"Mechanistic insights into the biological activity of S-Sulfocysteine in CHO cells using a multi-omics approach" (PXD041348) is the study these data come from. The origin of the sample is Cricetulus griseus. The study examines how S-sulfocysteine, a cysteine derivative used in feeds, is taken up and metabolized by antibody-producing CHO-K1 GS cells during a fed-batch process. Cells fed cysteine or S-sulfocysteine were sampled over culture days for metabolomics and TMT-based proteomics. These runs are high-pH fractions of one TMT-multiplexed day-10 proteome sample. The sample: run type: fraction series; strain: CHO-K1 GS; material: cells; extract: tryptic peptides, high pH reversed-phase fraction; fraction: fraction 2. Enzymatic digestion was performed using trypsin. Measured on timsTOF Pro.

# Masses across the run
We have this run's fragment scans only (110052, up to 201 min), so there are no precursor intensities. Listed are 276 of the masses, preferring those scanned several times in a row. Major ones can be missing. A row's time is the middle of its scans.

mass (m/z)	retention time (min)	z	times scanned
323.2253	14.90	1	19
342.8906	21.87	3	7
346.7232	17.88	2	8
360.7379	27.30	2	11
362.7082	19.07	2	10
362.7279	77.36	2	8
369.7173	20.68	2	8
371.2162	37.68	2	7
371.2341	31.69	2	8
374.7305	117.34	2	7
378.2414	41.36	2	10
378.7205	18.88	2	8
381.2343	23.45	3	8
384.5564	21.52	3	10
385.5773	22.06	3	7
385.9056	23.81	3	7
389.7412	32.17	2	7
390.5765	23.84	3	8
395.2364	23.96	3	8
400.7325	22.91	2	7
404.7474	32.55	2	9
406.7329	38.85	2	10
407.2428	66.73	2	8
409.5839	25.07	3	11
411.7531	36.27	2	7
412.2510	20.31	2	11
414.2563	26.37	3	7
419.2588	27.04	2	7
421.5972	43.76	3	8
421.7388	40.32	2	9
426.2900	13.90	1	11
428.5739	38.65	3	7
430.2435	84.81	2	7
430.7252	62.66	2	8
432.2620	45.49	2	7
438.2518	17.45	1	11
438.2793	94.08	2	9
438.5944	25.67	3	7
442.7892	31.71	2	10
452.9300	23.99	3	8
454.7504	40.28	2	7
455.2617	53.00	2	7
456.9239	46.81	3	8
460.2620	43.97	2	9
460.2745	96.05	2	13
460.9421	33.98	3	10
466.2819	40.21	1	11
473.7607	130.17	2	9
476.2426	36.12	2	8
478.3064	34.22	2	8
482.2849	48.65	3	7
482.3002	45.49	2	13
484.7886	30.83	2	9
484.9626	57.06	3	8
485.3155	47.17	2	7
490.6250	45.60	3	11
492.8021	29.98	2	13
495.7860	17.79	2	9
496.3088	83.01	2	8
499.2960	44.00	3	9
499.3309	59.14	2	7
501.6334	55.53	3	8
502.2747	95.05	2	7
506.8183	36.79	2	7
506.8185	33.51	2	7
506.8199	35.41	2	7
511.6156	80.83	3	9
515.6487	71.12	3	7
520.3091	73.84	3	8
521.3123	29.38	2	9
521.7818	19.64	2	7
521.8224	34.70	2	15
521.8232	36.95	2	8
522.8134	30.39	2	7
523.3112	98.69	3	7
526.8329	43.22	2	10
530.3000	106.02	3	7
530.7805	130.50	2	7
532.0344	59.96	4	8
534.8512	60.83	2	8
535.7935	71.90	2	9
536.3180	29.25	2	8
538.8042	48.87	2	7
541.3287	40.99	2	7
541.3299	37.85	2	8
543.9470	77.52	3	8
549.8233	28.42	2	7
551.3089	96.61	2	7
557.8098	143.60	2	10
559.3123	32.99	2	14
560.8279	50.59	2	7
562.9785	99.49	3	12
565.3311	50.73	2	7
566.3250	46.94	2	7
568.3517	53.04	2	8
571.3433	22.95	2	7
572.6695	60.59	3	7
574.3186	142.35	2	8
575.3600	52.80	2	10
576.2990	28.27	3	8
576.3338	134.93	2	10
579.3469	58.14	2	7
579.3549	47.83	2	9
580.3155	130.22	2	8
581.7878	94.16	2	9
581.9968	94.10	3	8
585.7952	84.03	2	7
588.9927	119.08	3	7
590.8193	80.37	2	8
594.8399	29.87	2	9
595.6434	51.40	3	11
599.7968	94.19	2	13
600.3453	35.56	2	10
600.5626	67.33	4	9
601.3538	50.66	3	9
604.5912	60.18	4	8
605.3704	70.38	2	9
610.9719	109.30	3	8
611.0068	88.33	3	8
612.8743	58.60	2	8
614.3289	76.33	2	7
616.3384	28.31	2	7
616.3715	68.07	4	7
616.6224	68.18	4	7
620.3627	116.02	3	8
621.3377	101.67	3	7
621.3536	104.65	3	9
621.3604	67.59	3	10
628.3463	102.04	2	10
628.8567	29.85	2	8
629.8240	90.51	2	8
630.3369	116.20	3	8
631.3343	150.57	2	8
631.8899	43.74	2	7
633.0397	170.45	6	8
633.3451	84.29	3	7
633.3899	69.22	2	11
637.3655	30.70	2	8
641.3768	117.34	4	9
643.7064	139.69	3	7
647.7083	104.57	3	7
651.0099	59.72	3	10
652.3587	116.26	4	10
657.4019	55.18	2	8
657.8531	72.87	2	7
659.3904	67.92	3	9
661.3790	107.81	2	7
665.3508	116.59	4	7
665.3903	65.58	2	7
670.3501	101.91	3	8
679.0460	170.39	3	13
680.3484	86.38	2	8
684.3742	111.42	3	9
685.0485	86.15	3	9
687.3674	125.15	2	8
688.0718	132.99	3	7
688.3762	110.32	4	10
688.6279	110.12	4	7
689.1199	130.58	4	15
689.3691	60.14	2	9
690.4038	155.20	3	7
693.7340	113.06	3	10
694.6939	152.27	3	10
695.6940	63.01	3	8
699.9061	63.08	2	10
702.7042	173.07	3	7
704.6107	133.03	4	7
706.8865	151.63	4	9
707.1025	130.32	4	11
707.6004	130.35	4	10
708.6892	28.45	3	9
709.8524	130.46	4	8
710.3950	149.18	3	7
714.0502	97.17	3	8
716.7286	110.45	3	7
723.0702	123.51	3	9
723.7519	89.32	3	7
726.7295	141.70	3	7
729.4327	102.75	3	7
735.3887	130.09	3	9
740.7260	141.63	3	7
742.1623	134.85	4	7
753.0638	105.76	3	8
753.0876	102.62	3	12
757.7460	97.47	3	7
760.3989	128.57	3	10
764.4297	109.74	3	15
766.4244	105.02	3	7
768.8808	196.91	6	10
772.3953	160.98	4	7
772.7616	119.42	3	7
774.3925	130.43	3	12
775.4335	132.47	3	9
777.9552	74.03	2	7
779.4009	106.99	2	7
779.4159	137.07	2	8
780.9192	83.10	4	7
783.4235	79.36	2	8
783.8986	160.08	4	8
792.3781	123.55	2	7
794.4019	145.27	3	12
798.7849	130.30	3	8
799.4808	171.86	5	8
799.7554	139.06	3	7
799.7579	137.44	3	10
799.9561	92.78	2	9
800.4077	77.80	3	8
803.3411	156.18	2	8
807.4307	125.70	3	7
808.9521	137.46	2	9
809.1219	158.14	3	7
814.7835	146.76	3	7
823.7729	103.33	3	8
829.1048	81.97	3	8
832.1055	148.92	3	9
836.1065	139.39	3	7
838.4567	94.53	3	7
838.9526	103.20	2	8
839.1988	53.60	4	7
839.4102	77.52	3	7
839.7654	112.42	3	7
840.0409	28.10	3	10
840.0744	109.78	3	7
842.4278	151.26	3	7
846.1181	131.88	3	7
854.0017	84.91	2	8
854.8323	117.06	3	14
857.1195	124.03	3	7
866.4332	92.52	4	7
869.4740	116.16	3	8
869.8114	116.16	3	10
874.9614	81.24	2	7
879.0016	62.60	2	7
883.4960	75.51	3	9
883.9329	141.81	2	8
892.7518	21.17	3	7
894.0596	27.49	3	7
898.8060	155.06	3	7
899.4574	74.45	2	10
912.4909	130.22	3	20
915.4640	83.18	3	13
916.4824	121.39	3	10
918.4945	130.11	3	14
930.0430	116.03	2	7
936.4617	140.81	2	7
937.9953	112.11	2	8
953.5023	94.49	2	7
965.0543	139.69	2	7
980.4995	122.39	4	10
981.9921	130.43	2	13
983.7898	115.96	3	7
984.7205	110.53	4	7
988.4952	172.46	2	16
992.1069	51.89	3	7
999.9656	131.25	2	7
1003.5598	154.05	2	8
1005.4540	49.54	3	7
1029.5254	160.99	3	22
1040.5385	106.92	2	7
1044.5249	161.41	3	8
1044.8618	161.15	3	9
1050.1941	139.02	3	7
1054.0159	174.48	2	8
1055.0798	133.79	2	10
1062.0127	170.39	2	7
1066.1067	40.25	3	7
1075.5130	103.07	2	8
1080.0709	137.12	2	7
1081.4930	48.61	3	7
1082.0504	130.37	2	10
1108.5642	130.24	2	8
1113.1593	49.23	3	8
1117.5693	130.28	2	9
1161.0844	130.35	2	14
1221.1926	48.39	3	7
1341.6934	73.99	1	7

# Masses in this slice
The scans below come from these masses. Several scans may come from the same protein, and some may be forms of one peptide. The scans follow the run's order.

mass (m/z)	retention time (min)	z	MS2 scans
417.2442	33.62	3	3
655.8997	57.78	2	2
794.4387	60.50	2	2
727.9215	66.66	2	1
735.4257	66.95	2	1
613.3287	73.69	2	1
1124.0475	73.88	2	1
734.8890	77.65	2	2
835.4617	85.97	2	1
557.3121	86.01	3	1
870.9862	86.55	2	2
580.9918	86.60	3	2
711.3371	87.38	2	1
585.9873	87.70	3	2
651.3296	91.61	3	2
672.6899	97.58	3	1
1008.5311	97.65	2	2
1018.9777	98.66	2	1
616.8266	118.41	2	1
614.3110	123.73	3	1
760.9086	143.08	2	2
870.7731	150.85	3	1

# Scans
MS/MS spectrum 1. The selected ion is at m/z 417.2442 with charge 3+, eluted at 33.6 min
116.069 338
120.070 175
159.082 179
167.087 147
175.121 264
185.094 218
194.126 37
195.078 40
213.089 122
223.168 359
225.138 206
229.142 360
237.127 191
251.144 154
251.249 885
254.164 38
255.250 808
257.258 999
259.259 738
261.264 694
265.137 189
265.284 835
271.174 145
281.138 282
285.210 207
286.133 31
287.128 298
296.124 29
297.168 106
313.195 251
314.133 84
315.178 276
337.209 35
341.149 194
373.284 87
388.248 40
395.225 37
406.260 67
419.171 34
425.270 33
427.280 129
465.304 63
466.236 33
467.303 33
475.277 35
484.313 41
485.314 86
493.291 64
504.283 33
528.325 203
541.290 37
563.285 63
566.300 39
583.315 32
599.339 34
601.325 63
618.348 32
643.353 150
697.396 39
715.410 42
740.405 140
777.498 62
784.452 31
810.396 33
Matches:
1. [+304.2071]-TSPDTLRR: doubtful, 35%
2. something else: leaning, 65%
Marked peaks:
175.121: y1+
406.260: b1+
427.280: y3-NH3+
465.304: a2+
475.277: b2-H2O+
493.291: b2+
528.325: y4-NH3+
643.353: y5-NH3+
740.405: y6-NH3+

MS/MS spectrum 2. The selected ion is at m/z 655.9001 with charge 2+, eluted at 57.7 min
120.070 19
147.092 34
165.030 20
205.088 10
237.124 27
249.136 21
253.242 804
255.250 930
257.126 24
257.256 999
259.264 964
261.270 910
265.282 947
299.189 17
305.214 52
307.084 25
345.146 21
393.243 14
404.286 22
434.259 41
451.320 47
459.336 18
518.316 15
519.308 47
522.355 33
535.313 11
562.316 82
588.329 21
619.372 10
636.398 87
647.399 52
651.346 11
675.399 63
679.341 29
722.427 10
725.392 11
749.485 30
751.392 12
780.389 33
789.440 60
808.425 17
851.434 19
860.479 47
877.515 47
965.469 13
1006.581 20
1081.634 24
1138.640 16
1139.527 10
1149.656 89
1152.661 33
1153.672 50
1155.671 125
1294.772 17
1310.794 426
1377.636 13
Matches:
1. [+304.2071]-EQLGGAK[+304.2071]: tentative, 50%
2. something else: tentative, 50%
Marked peaks:
305.214: intact tag
434.259: b1+
451.320: y1+
522.355: y2+
562.316: b2+
619.372: y4-NH3+
636.398: y4+
675.399: b3+
749.485: y5+
789.440: b5+
860.479: b6+
1310.794: p+

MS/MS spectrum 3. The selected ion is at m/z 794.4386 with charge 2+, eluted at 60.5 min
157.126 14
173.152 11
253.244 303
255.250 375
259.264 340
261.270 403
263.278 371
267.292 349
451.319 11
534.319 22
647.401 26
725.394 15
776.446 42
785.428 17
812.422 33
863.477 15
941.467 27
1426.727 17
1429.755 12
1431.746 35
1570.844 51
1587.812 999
Matches:
1. [+304.2071]-SAAIESC[+57.0215]NK[+304.2071]: fairly confident, 90%
Marked peaks:
451.319: y1+
534.319: b3+
647.401: b4+
725.394: y3+
776.446: b5+
785.428: p-H2O++
812.422: y4+
863.477: b6+
941.467: y5+

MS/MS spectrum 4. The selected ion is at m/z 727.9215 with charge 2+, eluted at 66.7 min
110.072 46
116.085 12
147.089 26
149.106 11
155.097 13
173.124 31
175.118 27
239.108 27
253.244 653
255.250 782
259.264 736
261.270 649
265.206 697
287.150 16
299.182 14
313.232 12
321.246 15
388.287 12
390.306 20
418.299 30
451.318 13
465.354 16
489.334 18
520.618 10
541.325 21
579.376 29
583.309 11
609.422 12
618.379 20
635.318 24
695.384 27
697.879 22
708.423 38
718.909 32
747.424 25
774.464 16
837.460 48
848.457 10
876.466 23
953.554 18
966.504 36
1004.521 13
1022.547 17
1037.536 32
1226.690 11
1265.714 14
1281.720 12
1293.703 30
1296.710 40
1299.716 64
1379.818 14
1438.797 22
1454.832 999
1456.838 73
Matches:
1. [+304.2071]-LAEEEQK[+304.2071]: fairly confident, 90%
Marked peaks:
390.306: a1+
418.299: b1+
451.318: y1+
489.334: b2+
579.376: y2+
618.379: b3+
708.423: y3+
718.909: p-H2O++
747.424: b4+
837.460: y4+
876.466: b5+
966.504: y5+
1004.521: b6+
1037.536: y6+
1454.832: p+

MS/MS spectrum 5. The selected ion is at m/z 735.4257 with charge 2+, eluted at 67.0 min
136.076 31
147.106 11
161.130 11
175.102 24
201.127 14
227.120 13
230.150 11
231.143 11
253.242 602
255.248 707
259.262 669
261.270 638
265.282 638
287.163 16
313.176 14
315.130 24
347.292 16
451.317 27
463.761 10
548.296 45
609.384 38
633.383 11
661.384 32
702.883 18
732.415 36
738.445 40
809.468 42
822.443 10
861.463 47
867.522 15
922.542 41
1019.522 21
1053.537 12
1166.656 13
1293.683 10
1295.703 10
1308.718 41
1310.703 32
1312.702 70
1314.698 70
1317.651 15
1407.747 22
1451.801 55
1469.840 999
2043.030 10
Matches:
1. [+304.2071]-QDLAESAK[+304.2071]: fairly confident, 90%
Marked peaks:
451.317: y1+
548.296: b2+
609.384: y3+
633.383: a3+
661.384: b3+
732.415: b4+
738.445: y4+
809.468: y5+
861.463: b5+
922.542: y6+
1019.522: b7+
1469.840: p+

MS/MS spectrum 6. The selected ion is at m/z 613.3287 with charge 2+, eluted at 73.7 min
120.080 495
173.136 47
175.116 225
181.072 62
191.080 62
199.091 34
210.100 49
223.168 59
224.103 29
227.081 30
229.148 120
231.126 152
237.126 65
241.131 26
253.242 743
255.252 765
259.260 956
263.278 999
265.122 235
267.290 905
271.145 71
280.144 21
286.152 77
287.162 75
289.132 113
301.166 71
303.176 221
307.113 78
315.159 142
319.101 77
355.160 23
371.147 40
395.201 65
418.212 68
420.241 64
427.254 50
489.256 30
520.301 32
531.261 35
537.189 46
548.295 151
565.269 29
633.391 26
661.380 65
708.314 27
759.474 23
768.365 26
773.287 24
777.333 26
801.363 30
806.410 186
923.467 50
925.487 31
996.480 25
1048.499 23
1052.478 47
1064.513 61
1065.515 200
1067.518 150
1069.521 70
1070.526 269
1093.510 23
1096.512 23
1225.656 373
Matches:
1. [+304.2071]-DQLFDQR: confident, 99%
Marked peaks:
120.080: F immonium
175.116: y1+
286.152: y2-NH3+
303.176: y2+
395.201: y6-NH3++
420.241: b1+
520.301: a2+
548.295: b2+
565.269: y4+
633.391: a3+
661.380: b3+
806.410: y6+
923.467: b5+

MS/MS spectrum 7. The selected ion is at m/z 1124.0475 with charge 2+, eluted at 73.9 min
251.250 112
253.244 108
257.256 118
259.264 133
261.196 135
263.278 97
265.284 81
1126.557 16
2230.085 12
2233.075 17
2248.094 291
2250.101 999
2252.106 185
Matches: not identified

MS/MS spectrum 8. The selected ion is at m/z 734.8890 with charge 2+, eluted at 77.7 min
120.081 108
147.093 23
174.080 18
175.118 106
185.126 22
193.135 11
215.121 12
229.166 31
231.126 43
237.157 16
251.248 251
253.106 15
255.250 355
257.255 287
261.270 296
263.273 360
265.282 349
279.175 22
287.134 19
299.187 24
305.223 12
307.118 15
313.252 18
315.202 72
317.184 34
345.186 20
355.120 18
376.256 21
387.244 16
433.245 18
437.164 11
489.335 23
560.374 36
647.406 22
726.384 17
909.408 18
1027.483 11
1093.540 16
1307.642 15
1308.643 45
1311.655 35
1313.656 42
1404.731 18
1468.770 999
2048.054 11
Matches:
1. [+304.2071]-ALASFNQEER: fairly confident, 90%
Marked peaks:
120.081: F immonium
175.118: y1+
287.134: y2-NH3+
376.256: b1+
489.335: b2+
560.374: b3+
647.406: b4+
726.384: p-NH3++
909.408: y7+
1093.540: y9+
1468.770: p+

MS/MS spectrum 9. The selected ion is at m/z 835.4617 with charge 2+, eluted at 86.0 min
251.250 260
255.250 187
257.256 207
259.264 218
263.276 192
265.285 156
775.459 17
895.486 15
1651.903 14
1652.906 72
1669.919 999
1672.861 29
Matches:
1. [+304.2071]-LELDSNNEK[+304.2071]: tentative, 60%
2. something else: tentative, 40%
Marked peaks:
775.459: b4+
895.486: y5+
1669.919: p+

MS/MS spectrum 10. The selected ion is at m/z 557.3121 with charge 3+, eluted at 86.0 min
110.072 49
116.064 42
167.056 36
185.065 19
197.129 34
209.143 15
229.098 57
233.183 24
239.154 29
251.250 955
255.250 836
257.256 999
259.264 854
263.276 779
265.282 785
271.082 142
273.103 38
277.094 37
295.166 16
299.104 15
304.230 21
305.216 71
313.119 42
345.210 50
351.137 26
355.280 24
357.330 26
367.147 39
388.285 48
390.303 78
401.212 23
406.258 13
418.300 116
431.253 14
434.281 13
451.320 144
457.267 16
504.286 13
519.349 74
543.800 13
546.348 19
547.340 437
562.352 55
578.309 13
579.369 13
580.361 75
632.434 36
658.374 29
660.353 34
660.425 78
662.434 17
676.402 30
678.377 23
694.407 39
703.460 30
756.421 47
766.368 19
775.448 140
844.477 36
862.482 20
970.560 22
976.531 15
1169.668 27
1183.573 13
Matches:
1. [+304.2071]-LELDSNNEK[+304.2071]: confident, 99%
Marked peaks:
305.216: intact tag
390.303: a1+
418.300: b1+
451.320: y1+
519.349: a2+
547.340: b2+
562.352: y2-H2O+
580.361: y2+
632.434: a3+
660.425: b3+
676.402: y3-H2O+
694.407: y3+
775.448: b4+
844.477: b5-H2O+
862.482: b5+
976.531: b6+

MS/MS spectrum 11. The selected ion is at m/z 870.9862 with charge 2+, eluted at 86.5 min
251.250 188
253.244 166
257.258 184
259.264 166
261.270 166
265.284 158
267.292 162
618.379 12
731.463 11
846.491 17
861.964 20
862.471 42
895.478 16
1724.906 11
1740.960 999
Relative to scan 10, the neutral mass is about 71.04 Da heavier. Shifted by that mass: that scan's b2+ to 618.379 (b3+ here), b3+ to 731.463 (b4+ here), b4+ to 846.491 (b5+ here).
Matches:
1. [+304.2071]-ALELDSNNEK[+304.2071]: fairly confident, 90%
Marked peaks:
618.379: b3+
731.463: b4+
846.491: b5+
861.964: p-H2O++
862.471: p-NH3++
895.478: y5+
1740.960: p+

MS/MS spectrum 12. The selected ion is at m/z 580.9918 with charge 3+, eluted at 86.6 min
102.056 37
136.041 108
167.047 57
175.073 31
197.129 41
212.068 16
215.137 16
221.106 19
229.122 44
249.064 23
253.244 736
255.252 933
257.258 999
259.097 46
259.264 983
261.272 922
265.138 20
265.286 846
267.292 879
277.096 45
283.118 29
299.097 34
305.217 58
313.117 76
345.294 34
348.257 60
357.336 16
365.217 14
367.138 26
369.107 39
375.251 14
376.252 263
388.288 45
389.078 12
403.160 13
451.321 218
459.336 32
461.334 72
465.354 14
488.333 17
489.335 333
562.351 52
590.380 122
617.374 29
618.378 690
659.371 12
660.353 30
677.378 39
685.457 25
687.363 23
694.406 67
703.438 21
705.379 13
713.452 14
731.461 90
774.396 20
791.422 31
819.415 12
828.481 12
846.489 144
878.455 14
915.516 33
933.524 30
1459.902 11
Same neutral mass as scan 11, in a different charge state and at about the same time. Shared peaks include that scan's b3+, b4+ and b5+.
Matches:
1. [+304.2071]-ALELDSNNEK[+304.2071]: confident, 99%
Marked peaks:
102.056: E immonium
305.217: intact tag
348.257: a1+
376.252: b1+
451.321: y1+
489.335: b2+
562.351: y2-H2O+
590.380: a3+
618.378: b3+
677.378: y3-NH3+
694.406: y3+
713.452: b4-H2O+
731.461: b4+
791.422: y4-NH3+
828.481: b5-H2O+
846.489: b5+
878.455: y5-NH3+
915.516: b6-H2O+
933.524: b6+

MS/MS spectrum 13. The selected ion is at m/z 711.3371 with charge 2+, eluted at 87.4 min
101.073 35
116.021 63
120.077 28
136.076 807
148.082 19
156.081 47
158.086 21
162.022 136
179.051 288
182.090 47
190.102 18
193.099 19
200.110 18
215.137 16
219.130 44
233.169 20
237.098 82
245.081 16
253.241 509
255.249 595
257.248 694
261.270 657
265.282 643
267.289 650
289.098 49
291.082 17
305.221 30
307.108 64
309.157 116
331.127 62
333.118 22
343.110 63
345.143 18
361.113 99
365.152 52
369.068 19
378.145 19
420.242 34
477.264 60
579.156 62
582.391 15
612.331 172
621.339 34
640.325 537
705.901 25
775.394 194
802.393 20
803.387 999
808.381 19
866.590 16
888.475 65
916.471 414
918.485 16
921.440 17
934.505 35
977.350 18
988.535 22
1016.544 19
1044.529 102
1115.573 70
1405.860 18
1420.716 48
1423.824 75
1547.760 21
Matches:
1. [+304.2071]-DGYYIQAQC[+57.0215]: confident, 99%
Marked peaks:
136.076: Y immonium
179.051: y1+
289.098: y2-H2O+
307.108: y2+
361.113: y3-NH3+
378.145: y3+
420.242: b1+
477.264: b2+
612.331: a3+
640.325: b3+
775.394: a4+
803.387: b4+
888.475: a5+
916.471: b5+
1016.544: a6+
1044.529: b6+
1115.573: b7+

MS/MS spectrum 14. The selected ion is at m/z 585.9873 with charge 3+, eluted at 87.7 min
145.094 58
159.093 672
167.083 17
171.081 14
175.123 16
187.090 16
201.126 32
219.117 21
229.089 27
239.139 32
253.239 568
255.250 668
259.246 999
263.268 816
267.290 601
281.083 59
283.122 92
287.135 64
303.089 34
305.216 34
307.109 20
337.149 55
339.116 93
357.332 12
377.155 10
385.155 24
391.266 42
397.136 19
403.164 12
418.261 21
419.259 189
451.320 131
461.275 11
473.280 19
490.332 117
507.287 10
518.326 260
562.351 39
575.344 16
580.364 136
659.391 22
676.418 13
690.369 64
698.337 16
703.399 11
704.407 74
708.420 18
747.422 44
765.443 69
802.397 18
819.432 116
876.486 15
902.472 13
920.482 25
Matches:
1. [+304.2071]-NVWDTAGQEK[+304.2071]: confident, 99%
Marked peaks:
159.093: W immonium
305.216: intact tag
391.266: a1+
403.164: WDT internal
419.259: b1+
451.320: y1+
490.332: a2+
518.326: b2+
562.351: y2-H2O+
580.364: y2+
676.418: a3+
704.407: b3+
708.420: y3+
765.443: y4+
802.397: b4-NH3+
819.432: b4+
902.472: b5-H2O+
920.482: b5+

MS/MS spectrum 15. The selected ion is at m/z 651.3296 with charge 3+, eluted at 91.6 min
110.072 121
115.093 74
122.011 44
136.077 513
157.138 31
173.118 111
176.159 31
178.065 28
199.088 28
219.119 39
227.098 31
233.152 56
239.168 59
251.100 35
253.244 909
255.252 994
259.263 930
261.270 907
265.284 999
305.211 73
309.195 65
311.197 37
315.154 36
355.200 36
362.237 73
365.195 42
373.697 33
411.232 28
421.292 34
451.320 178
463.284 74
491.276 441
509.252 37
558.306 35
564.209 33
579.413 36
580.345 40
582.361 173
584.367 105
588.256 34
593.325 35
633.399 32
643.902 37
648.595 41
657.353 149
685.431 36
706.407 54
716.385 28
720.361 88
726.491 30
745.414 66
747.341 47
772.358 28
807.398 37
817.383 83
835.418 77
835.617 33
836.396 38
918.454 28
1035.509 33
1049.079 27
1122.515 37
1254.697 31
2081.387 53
Matches:
1. [+304.2071]-GEPC[+57.0215]SLSGDYMK[+304.2071]: confident, 98%
Marked peaks:
136.077: Y immonium
362.237: b1+
451.320: y1+
463.284: a2+
491.276: b2+
582.361: y2+
745.414: y3+
817.383: b5-H2O+
1035.509: b7+

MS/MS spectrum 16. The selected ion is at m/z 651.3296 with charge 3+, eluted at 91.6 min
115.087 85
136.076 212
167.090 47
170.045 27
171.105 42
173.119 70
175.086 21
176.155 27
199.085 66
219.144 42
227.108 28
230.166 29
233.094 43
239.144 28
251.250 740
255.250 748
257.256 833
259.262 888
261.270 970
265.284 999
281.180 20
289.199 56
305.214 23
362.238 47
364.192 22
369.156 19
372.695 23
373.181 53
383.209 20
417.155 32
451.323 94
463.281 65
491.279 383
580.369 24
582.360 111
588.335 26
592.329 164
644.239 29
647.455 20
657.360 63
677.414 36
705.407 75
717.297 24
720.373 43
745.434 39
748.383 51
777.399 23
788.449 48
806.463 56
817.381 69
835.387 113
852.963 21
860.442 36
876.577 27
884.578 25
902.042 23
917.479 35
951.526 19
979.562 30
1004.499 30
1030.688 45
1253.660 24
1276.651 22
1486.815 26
Same precursor as scan 15 and at about the same time. The peaks in common include that scan's b1+, b2+, y1+ and y2+.
Matches:
1. [+304.2071]-GEPC[+57.0215]SLSGDYMK[+304.2071]: confident, 99%
Marked peaks:
136.076: Y immonium
305.214: intact tag
362.238: b1+
451.323: y1+
463.281: a2+
491.279: b2+
582.360: y2+
588.335: b3+
745.434: y3+
817.381: b5-H2O+
835.387: b5+
860.442: y4+
917.479: y5+
1004.499: y6+

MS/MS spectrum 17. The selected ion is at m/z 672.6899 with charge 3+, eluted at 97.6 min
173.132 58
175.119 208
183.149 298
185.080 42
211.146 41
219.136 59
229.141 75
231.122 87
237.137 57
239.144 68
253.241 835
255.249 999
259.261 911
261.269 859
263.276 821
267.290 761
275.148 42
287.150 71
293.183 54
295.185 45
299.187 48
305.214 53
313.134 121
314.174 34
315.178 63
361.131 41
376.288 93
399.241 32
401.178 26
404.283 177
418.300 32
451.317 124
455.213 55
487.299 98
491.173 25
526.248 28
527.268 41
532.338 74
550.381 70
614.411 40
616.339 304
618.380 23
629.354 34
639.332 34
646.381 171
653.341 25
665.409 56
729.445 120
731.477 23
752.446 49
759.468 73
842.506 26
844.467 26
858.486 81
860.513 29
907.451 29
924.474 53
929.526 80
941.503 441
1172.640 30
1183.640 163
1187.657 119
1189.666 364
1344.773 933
Matches:
1. [+304.2071]-LNNLTC[+57.0215]DESDVK[+304.2071]: fairly confident, 90%
Marked peaks:
305.214: intact tag
418.300: b1+
451.317: y1+
532.338: b2+
550.381: y2+
618.380: a3+
629.354: b3-NH3+
646.381: b3+
665.409: y3+
752.446: y4+
759.468: b4+
842.506: b5-H2O+
860.513: b5+
Likely also present: [+304.2071]-VPLDEALQR (2+, m/z 672.89): y1+ 175.119, y4+ 487.299, y5+ 616.339, b4+ 729.445, b5+ 858.486, b6+ 929.526, y8+ 941.503

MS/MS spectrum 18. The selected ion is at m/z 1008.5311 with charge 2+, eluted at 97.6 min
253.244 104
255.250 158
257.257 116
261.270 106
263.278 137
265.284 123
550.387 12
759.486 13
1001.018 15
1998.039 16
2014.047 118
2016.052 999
Matches:
1. [+304.2071]-LNNLTC[+57.0215]DESDVK[+304.2071]: tentative, 60%
2. something else: tentative, 40%
Marked peaks:
550.387: y2+
2016.052: p+

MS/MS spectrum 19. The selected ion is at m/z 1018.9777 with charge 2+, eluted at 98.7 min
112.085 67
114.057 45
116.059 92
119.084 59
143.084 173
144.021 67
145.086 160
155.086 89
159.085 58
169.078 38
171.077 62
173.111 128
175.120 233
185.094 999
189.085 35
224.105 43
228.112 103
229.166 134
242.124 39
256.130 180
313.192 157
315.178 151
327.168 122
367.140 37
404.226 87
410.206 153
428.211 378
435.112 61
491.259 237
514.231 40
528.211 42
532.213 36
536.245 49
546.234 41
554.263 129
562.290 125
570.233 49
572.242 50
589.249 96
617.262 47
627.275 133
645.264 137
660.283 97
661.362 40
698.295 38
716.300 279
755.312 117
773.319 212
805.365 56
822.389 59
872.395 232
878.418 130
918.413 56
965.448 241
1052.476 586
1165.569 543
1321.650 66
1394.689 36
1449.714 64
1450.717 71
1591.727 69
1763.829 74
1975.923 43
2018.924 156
Matches:
1. [+42.0106]-AAAATC[+57.0215]GAGVLSSGC[+57.0215]VASTAGR: confident, 99%
Marked peaks:
114.057: b1+
175.120: y1+
185.094: b2+
256.130: b3+
327.168: b4+
404.226: y4+
410.206: b5-H2O+
428.211: b5+
491.259: y5+
562.290: y6+
570.233: b6-H2O+
645.264: b7+
661.362: y7+
698.295: b8-H2O+
716.300: b8+
755.312: b9-H2O+
773.319: b9+
805.365: y17++
872.395: b10+
878.418: y9+
918.413: y20-NH3++
965.448: y10+
1052.476: y11+
1165.569: y12+
1321.650: y14+
1449.714: y16+
1450.717: y16+ iso1
1591.727: y17-H2O+
1763.829: y19-H2O+

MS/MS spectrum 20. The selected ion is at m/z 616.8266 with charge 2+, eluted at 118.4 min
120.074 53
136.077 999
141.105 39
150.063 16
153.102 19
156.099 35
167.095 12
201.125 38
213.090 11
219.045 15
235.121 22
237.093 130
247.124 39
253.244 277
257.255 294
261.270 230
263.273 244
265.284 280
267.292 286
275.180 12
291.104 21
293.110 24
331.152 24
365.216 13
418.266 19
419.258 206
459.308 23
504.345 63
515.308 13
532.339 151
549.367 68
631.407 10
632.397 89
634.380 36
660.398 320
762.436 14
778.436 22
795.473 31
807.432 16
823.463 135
Matches:
1. [+304.2071]-NLQYYDI: fairly confident, 90%
Marked peaks:
136.077: Y immonium
247.124: y2+
419.258: b1+
504.345: a2+
515.308: b2-NH3+
532.339: b2+
632.397: a3+
660.398: b3+
823.463: b4+

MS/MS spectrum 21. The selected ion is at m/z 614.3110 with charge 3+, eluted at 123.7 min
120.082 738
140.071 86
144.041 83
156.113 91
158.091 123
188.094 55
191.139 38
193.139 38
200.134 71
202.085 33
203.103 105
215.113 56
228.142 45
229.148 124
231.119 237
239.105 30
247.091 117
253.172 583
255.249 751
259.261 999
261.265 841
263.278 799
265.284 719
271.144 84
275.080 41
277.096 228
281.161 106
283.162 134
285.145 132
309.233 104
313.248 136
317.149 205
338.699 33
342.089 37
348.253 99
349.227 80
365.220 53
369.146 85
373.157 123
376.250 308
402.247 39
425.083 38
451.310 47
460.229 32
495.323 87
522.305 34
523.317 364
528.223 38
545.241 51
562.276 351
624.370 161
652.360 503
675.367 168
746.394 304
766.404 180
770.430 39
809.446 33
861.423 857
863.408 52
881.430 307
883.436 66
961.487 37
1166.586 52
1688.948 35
Matches:
1. [+304.2071]-AFENDVDALC[+57.0215]NLR: confident, 99%
Marked peaks:
120.082: F immonium
158.091: y1-NH3+
348.253: a1+
376.250: b1+
402.247: y3+
495.323: a2+
523.317: b2+
545.241: y4-NH3+
562.276: y4+
624.370: a3+
652.360: b3+
675.367: y5+
746.394: y6+
766.404: b4+
861.423: y7+
863.408: b5-H2O+
881.430: b5+

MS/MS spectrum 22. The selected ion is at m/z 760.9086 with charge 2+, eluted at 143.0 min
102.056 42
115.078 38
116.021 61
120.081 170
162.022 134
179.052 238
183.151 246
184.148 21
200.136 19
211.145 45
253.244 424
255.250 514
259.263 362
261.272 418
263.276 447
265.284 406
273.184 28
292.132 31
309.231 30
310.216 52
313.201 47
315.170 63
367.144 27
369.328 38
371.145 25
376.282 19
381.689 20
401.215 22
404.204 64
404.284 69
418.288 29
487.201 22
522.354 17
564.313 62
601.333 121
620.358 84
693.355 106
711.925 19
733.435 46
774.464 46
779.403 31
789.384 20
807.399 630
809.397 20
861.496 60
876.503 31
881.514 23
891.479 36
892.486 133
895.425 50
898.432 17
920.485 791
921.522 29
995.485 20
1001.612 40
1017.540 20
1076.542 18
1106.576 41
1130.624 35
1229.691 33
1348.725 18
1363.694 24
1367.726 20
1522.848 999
Matches:
1. [+304.2071]-VC[+57.0215]ENIPIVLC[+57.0215]: confident, 99%
Marked peaks:
102.056: E immonium
179.052: y1+
292.132: y2+
310.216: PIV internal
404.284: b1+
564.313: b2+
601.333: y5+
693.355: b3+
779.403: a4+
789.384: b4-H2O+
807.399: b4+
892.486: a5+
920.485: b5+
1017.540: b6+
1130.624: b7+
1229.691: b8+

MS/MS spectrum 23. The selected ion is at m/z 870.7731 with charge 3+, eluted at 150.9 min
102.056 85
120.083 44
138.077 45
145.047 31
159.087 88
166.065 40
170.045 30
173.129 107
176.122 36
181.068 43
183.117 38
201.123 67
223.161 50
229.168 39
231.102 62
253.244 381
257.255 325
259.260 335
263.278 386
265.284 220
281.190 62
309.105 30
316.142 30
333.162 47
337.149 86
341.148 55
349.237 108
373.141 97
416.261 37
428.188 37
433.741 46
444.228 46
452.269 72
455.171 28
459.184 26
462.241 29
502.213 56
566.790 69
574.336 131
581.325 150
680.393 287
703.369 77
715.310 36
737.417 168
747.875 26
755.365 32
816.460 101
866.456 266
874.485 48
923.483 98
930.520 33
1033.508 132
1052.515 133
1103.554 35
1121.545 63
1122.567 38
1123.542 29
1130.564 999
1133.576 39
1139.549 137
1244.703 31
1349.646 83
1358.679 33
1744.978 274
Matches:
1. [+304.2071]-FEVGEGESLDLPC[+57.0215]GLESAIQR: confident, 99%
Marked peaks:
102.056: E immonium
120.083: F immonium
173.129: SL-CO internal
201.123: SL internal
416.261: y3+
574.336: y5+
581.325: b2+
680.393: b3+
703.369: y6+
737.417: b4+
816.460: y7+
866.456: b5+
923.483: b6+
1033.508: y9+
1052.515: b7+
1121.545: b8-H2O+
1130.564: y10+
1139.549: b8+
1349.646: b10-H2O+
1358.679: y12+

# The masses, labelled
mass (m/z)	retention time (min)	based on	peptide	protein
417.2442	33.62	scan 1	[+304.2071]-TSPDTLRR (only a guess)	Serine/arginine-rich splicing factor 2 (A0A8C2MYX4), if the peptide is right
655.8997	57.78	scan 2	[+304.2071]-EQLGGAK[+304.2071] (only a guess)	Pccb, if the peptide is right
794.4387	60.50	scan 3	[+304.2071]-SAAIESC[+57.0215]NK[+304.2071]	peptidylprolyl isomerase (A0A8C2MV34)
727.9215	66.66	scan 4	[+304.2071]-LAEEEQK[+304.2071]	peptidylprolyl isomerase (A0A8C2MV34)
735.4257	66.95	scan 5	[+304.2071]-QDLAESAK[+304.2071]	Elp4
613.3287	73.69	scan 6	[+304.2071]-DQLFDQR	peptidylprolyl isomerase (A0A8C2MV34)
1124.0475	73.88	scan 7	unknown	-
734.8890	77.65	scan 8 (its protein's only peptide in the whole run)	[+304.2071]-ALASFNQEER	Nkap (rests on one peptide)
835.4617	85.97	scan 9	[+304.2071]-LELDSNNEK[+304.2071] (uncertain)	peptidylprolyl isomerase (A0A8C2MV34), if the peptide is right
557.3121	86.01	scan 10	[+304.2071]-LELDSNNEK[+304.2071]	peptidylprolyl isomerase (A0A8C2MV34)
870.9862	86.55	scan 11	[+304.2071]-ALELDSNNEK[+304.2071]	peptidylprolyl isomerase (A0A8C2MV34)
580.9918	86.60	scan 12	[+304.2071]-ALELDSNNEK[+304.2071]	peptidylprolyl isomerase (A0A8C2MV34)
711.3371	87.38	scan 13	[+304.2071]-DGYYIQAQC[+57.0215]	Ran
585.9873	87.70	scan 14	[+304.2071]-NVWDTAGQEK[+304.2071]	Ran
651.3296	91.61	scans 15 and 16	[+304.2071]-GEPC[+57.0215]SLSGDYMK[+304.2071]	Elp4
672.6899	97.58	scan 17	[+304.2071]-LNNLTC[+57.0215]DESDVK[+304.2071]	Elp4
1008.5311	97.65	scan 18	[+304.2071]-LNNLTC[+57.0215]DESDVK[+304.2071] (uncertain)	Elp4, if the peptide is right
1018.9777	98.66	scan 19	[+42.0106]-AAAATC[+57.0215]GAGVLSSGC[+57.0215]VASTAGR	Elp4
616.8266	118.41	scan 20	[+304.2071]-NLQYYDI	Ran
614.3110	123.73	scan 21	[+304.2071]-AFENDVDALC[+57.0215]NLR	Pccb
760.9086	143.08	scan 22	[+304.2071]-VC[+57.0215]ENIPIVLC[+57.0215]	Ran
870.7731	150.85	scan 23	[+304.2071]-FEVGEGESLDLPC[+57.0215]GLESAIQR	peptidylprolyl isomerase (A0A8C2MV34)

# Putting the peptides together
- Scans 3, 4, 6, 10, 11, 12 and 23: 6 peptides of peptidylprolyl isomerase (A0A8C2MV34). These scans cover residues 180-186, 190-210, 336-354 and 418-424 of its 458 residues. Scan 9 may belong here too.
- Scans 5, 15, 16, 17 and 19: 4 peptides of Elongator complex protein 4 (Elp4, G3GZA7). These scans cover residues 2-23, 213-224, 354-365 and 397-404 of its 422 residues. Scan 18 may belong here too.
- Scans 13, 14, 20 and 22: 4 peptides of GTP-binding nuclear protein Ran (Ran, A0A8C2MF66). These scans cover residues 62-71, 77-85, 111-120 and 143-149 of its 216 residues.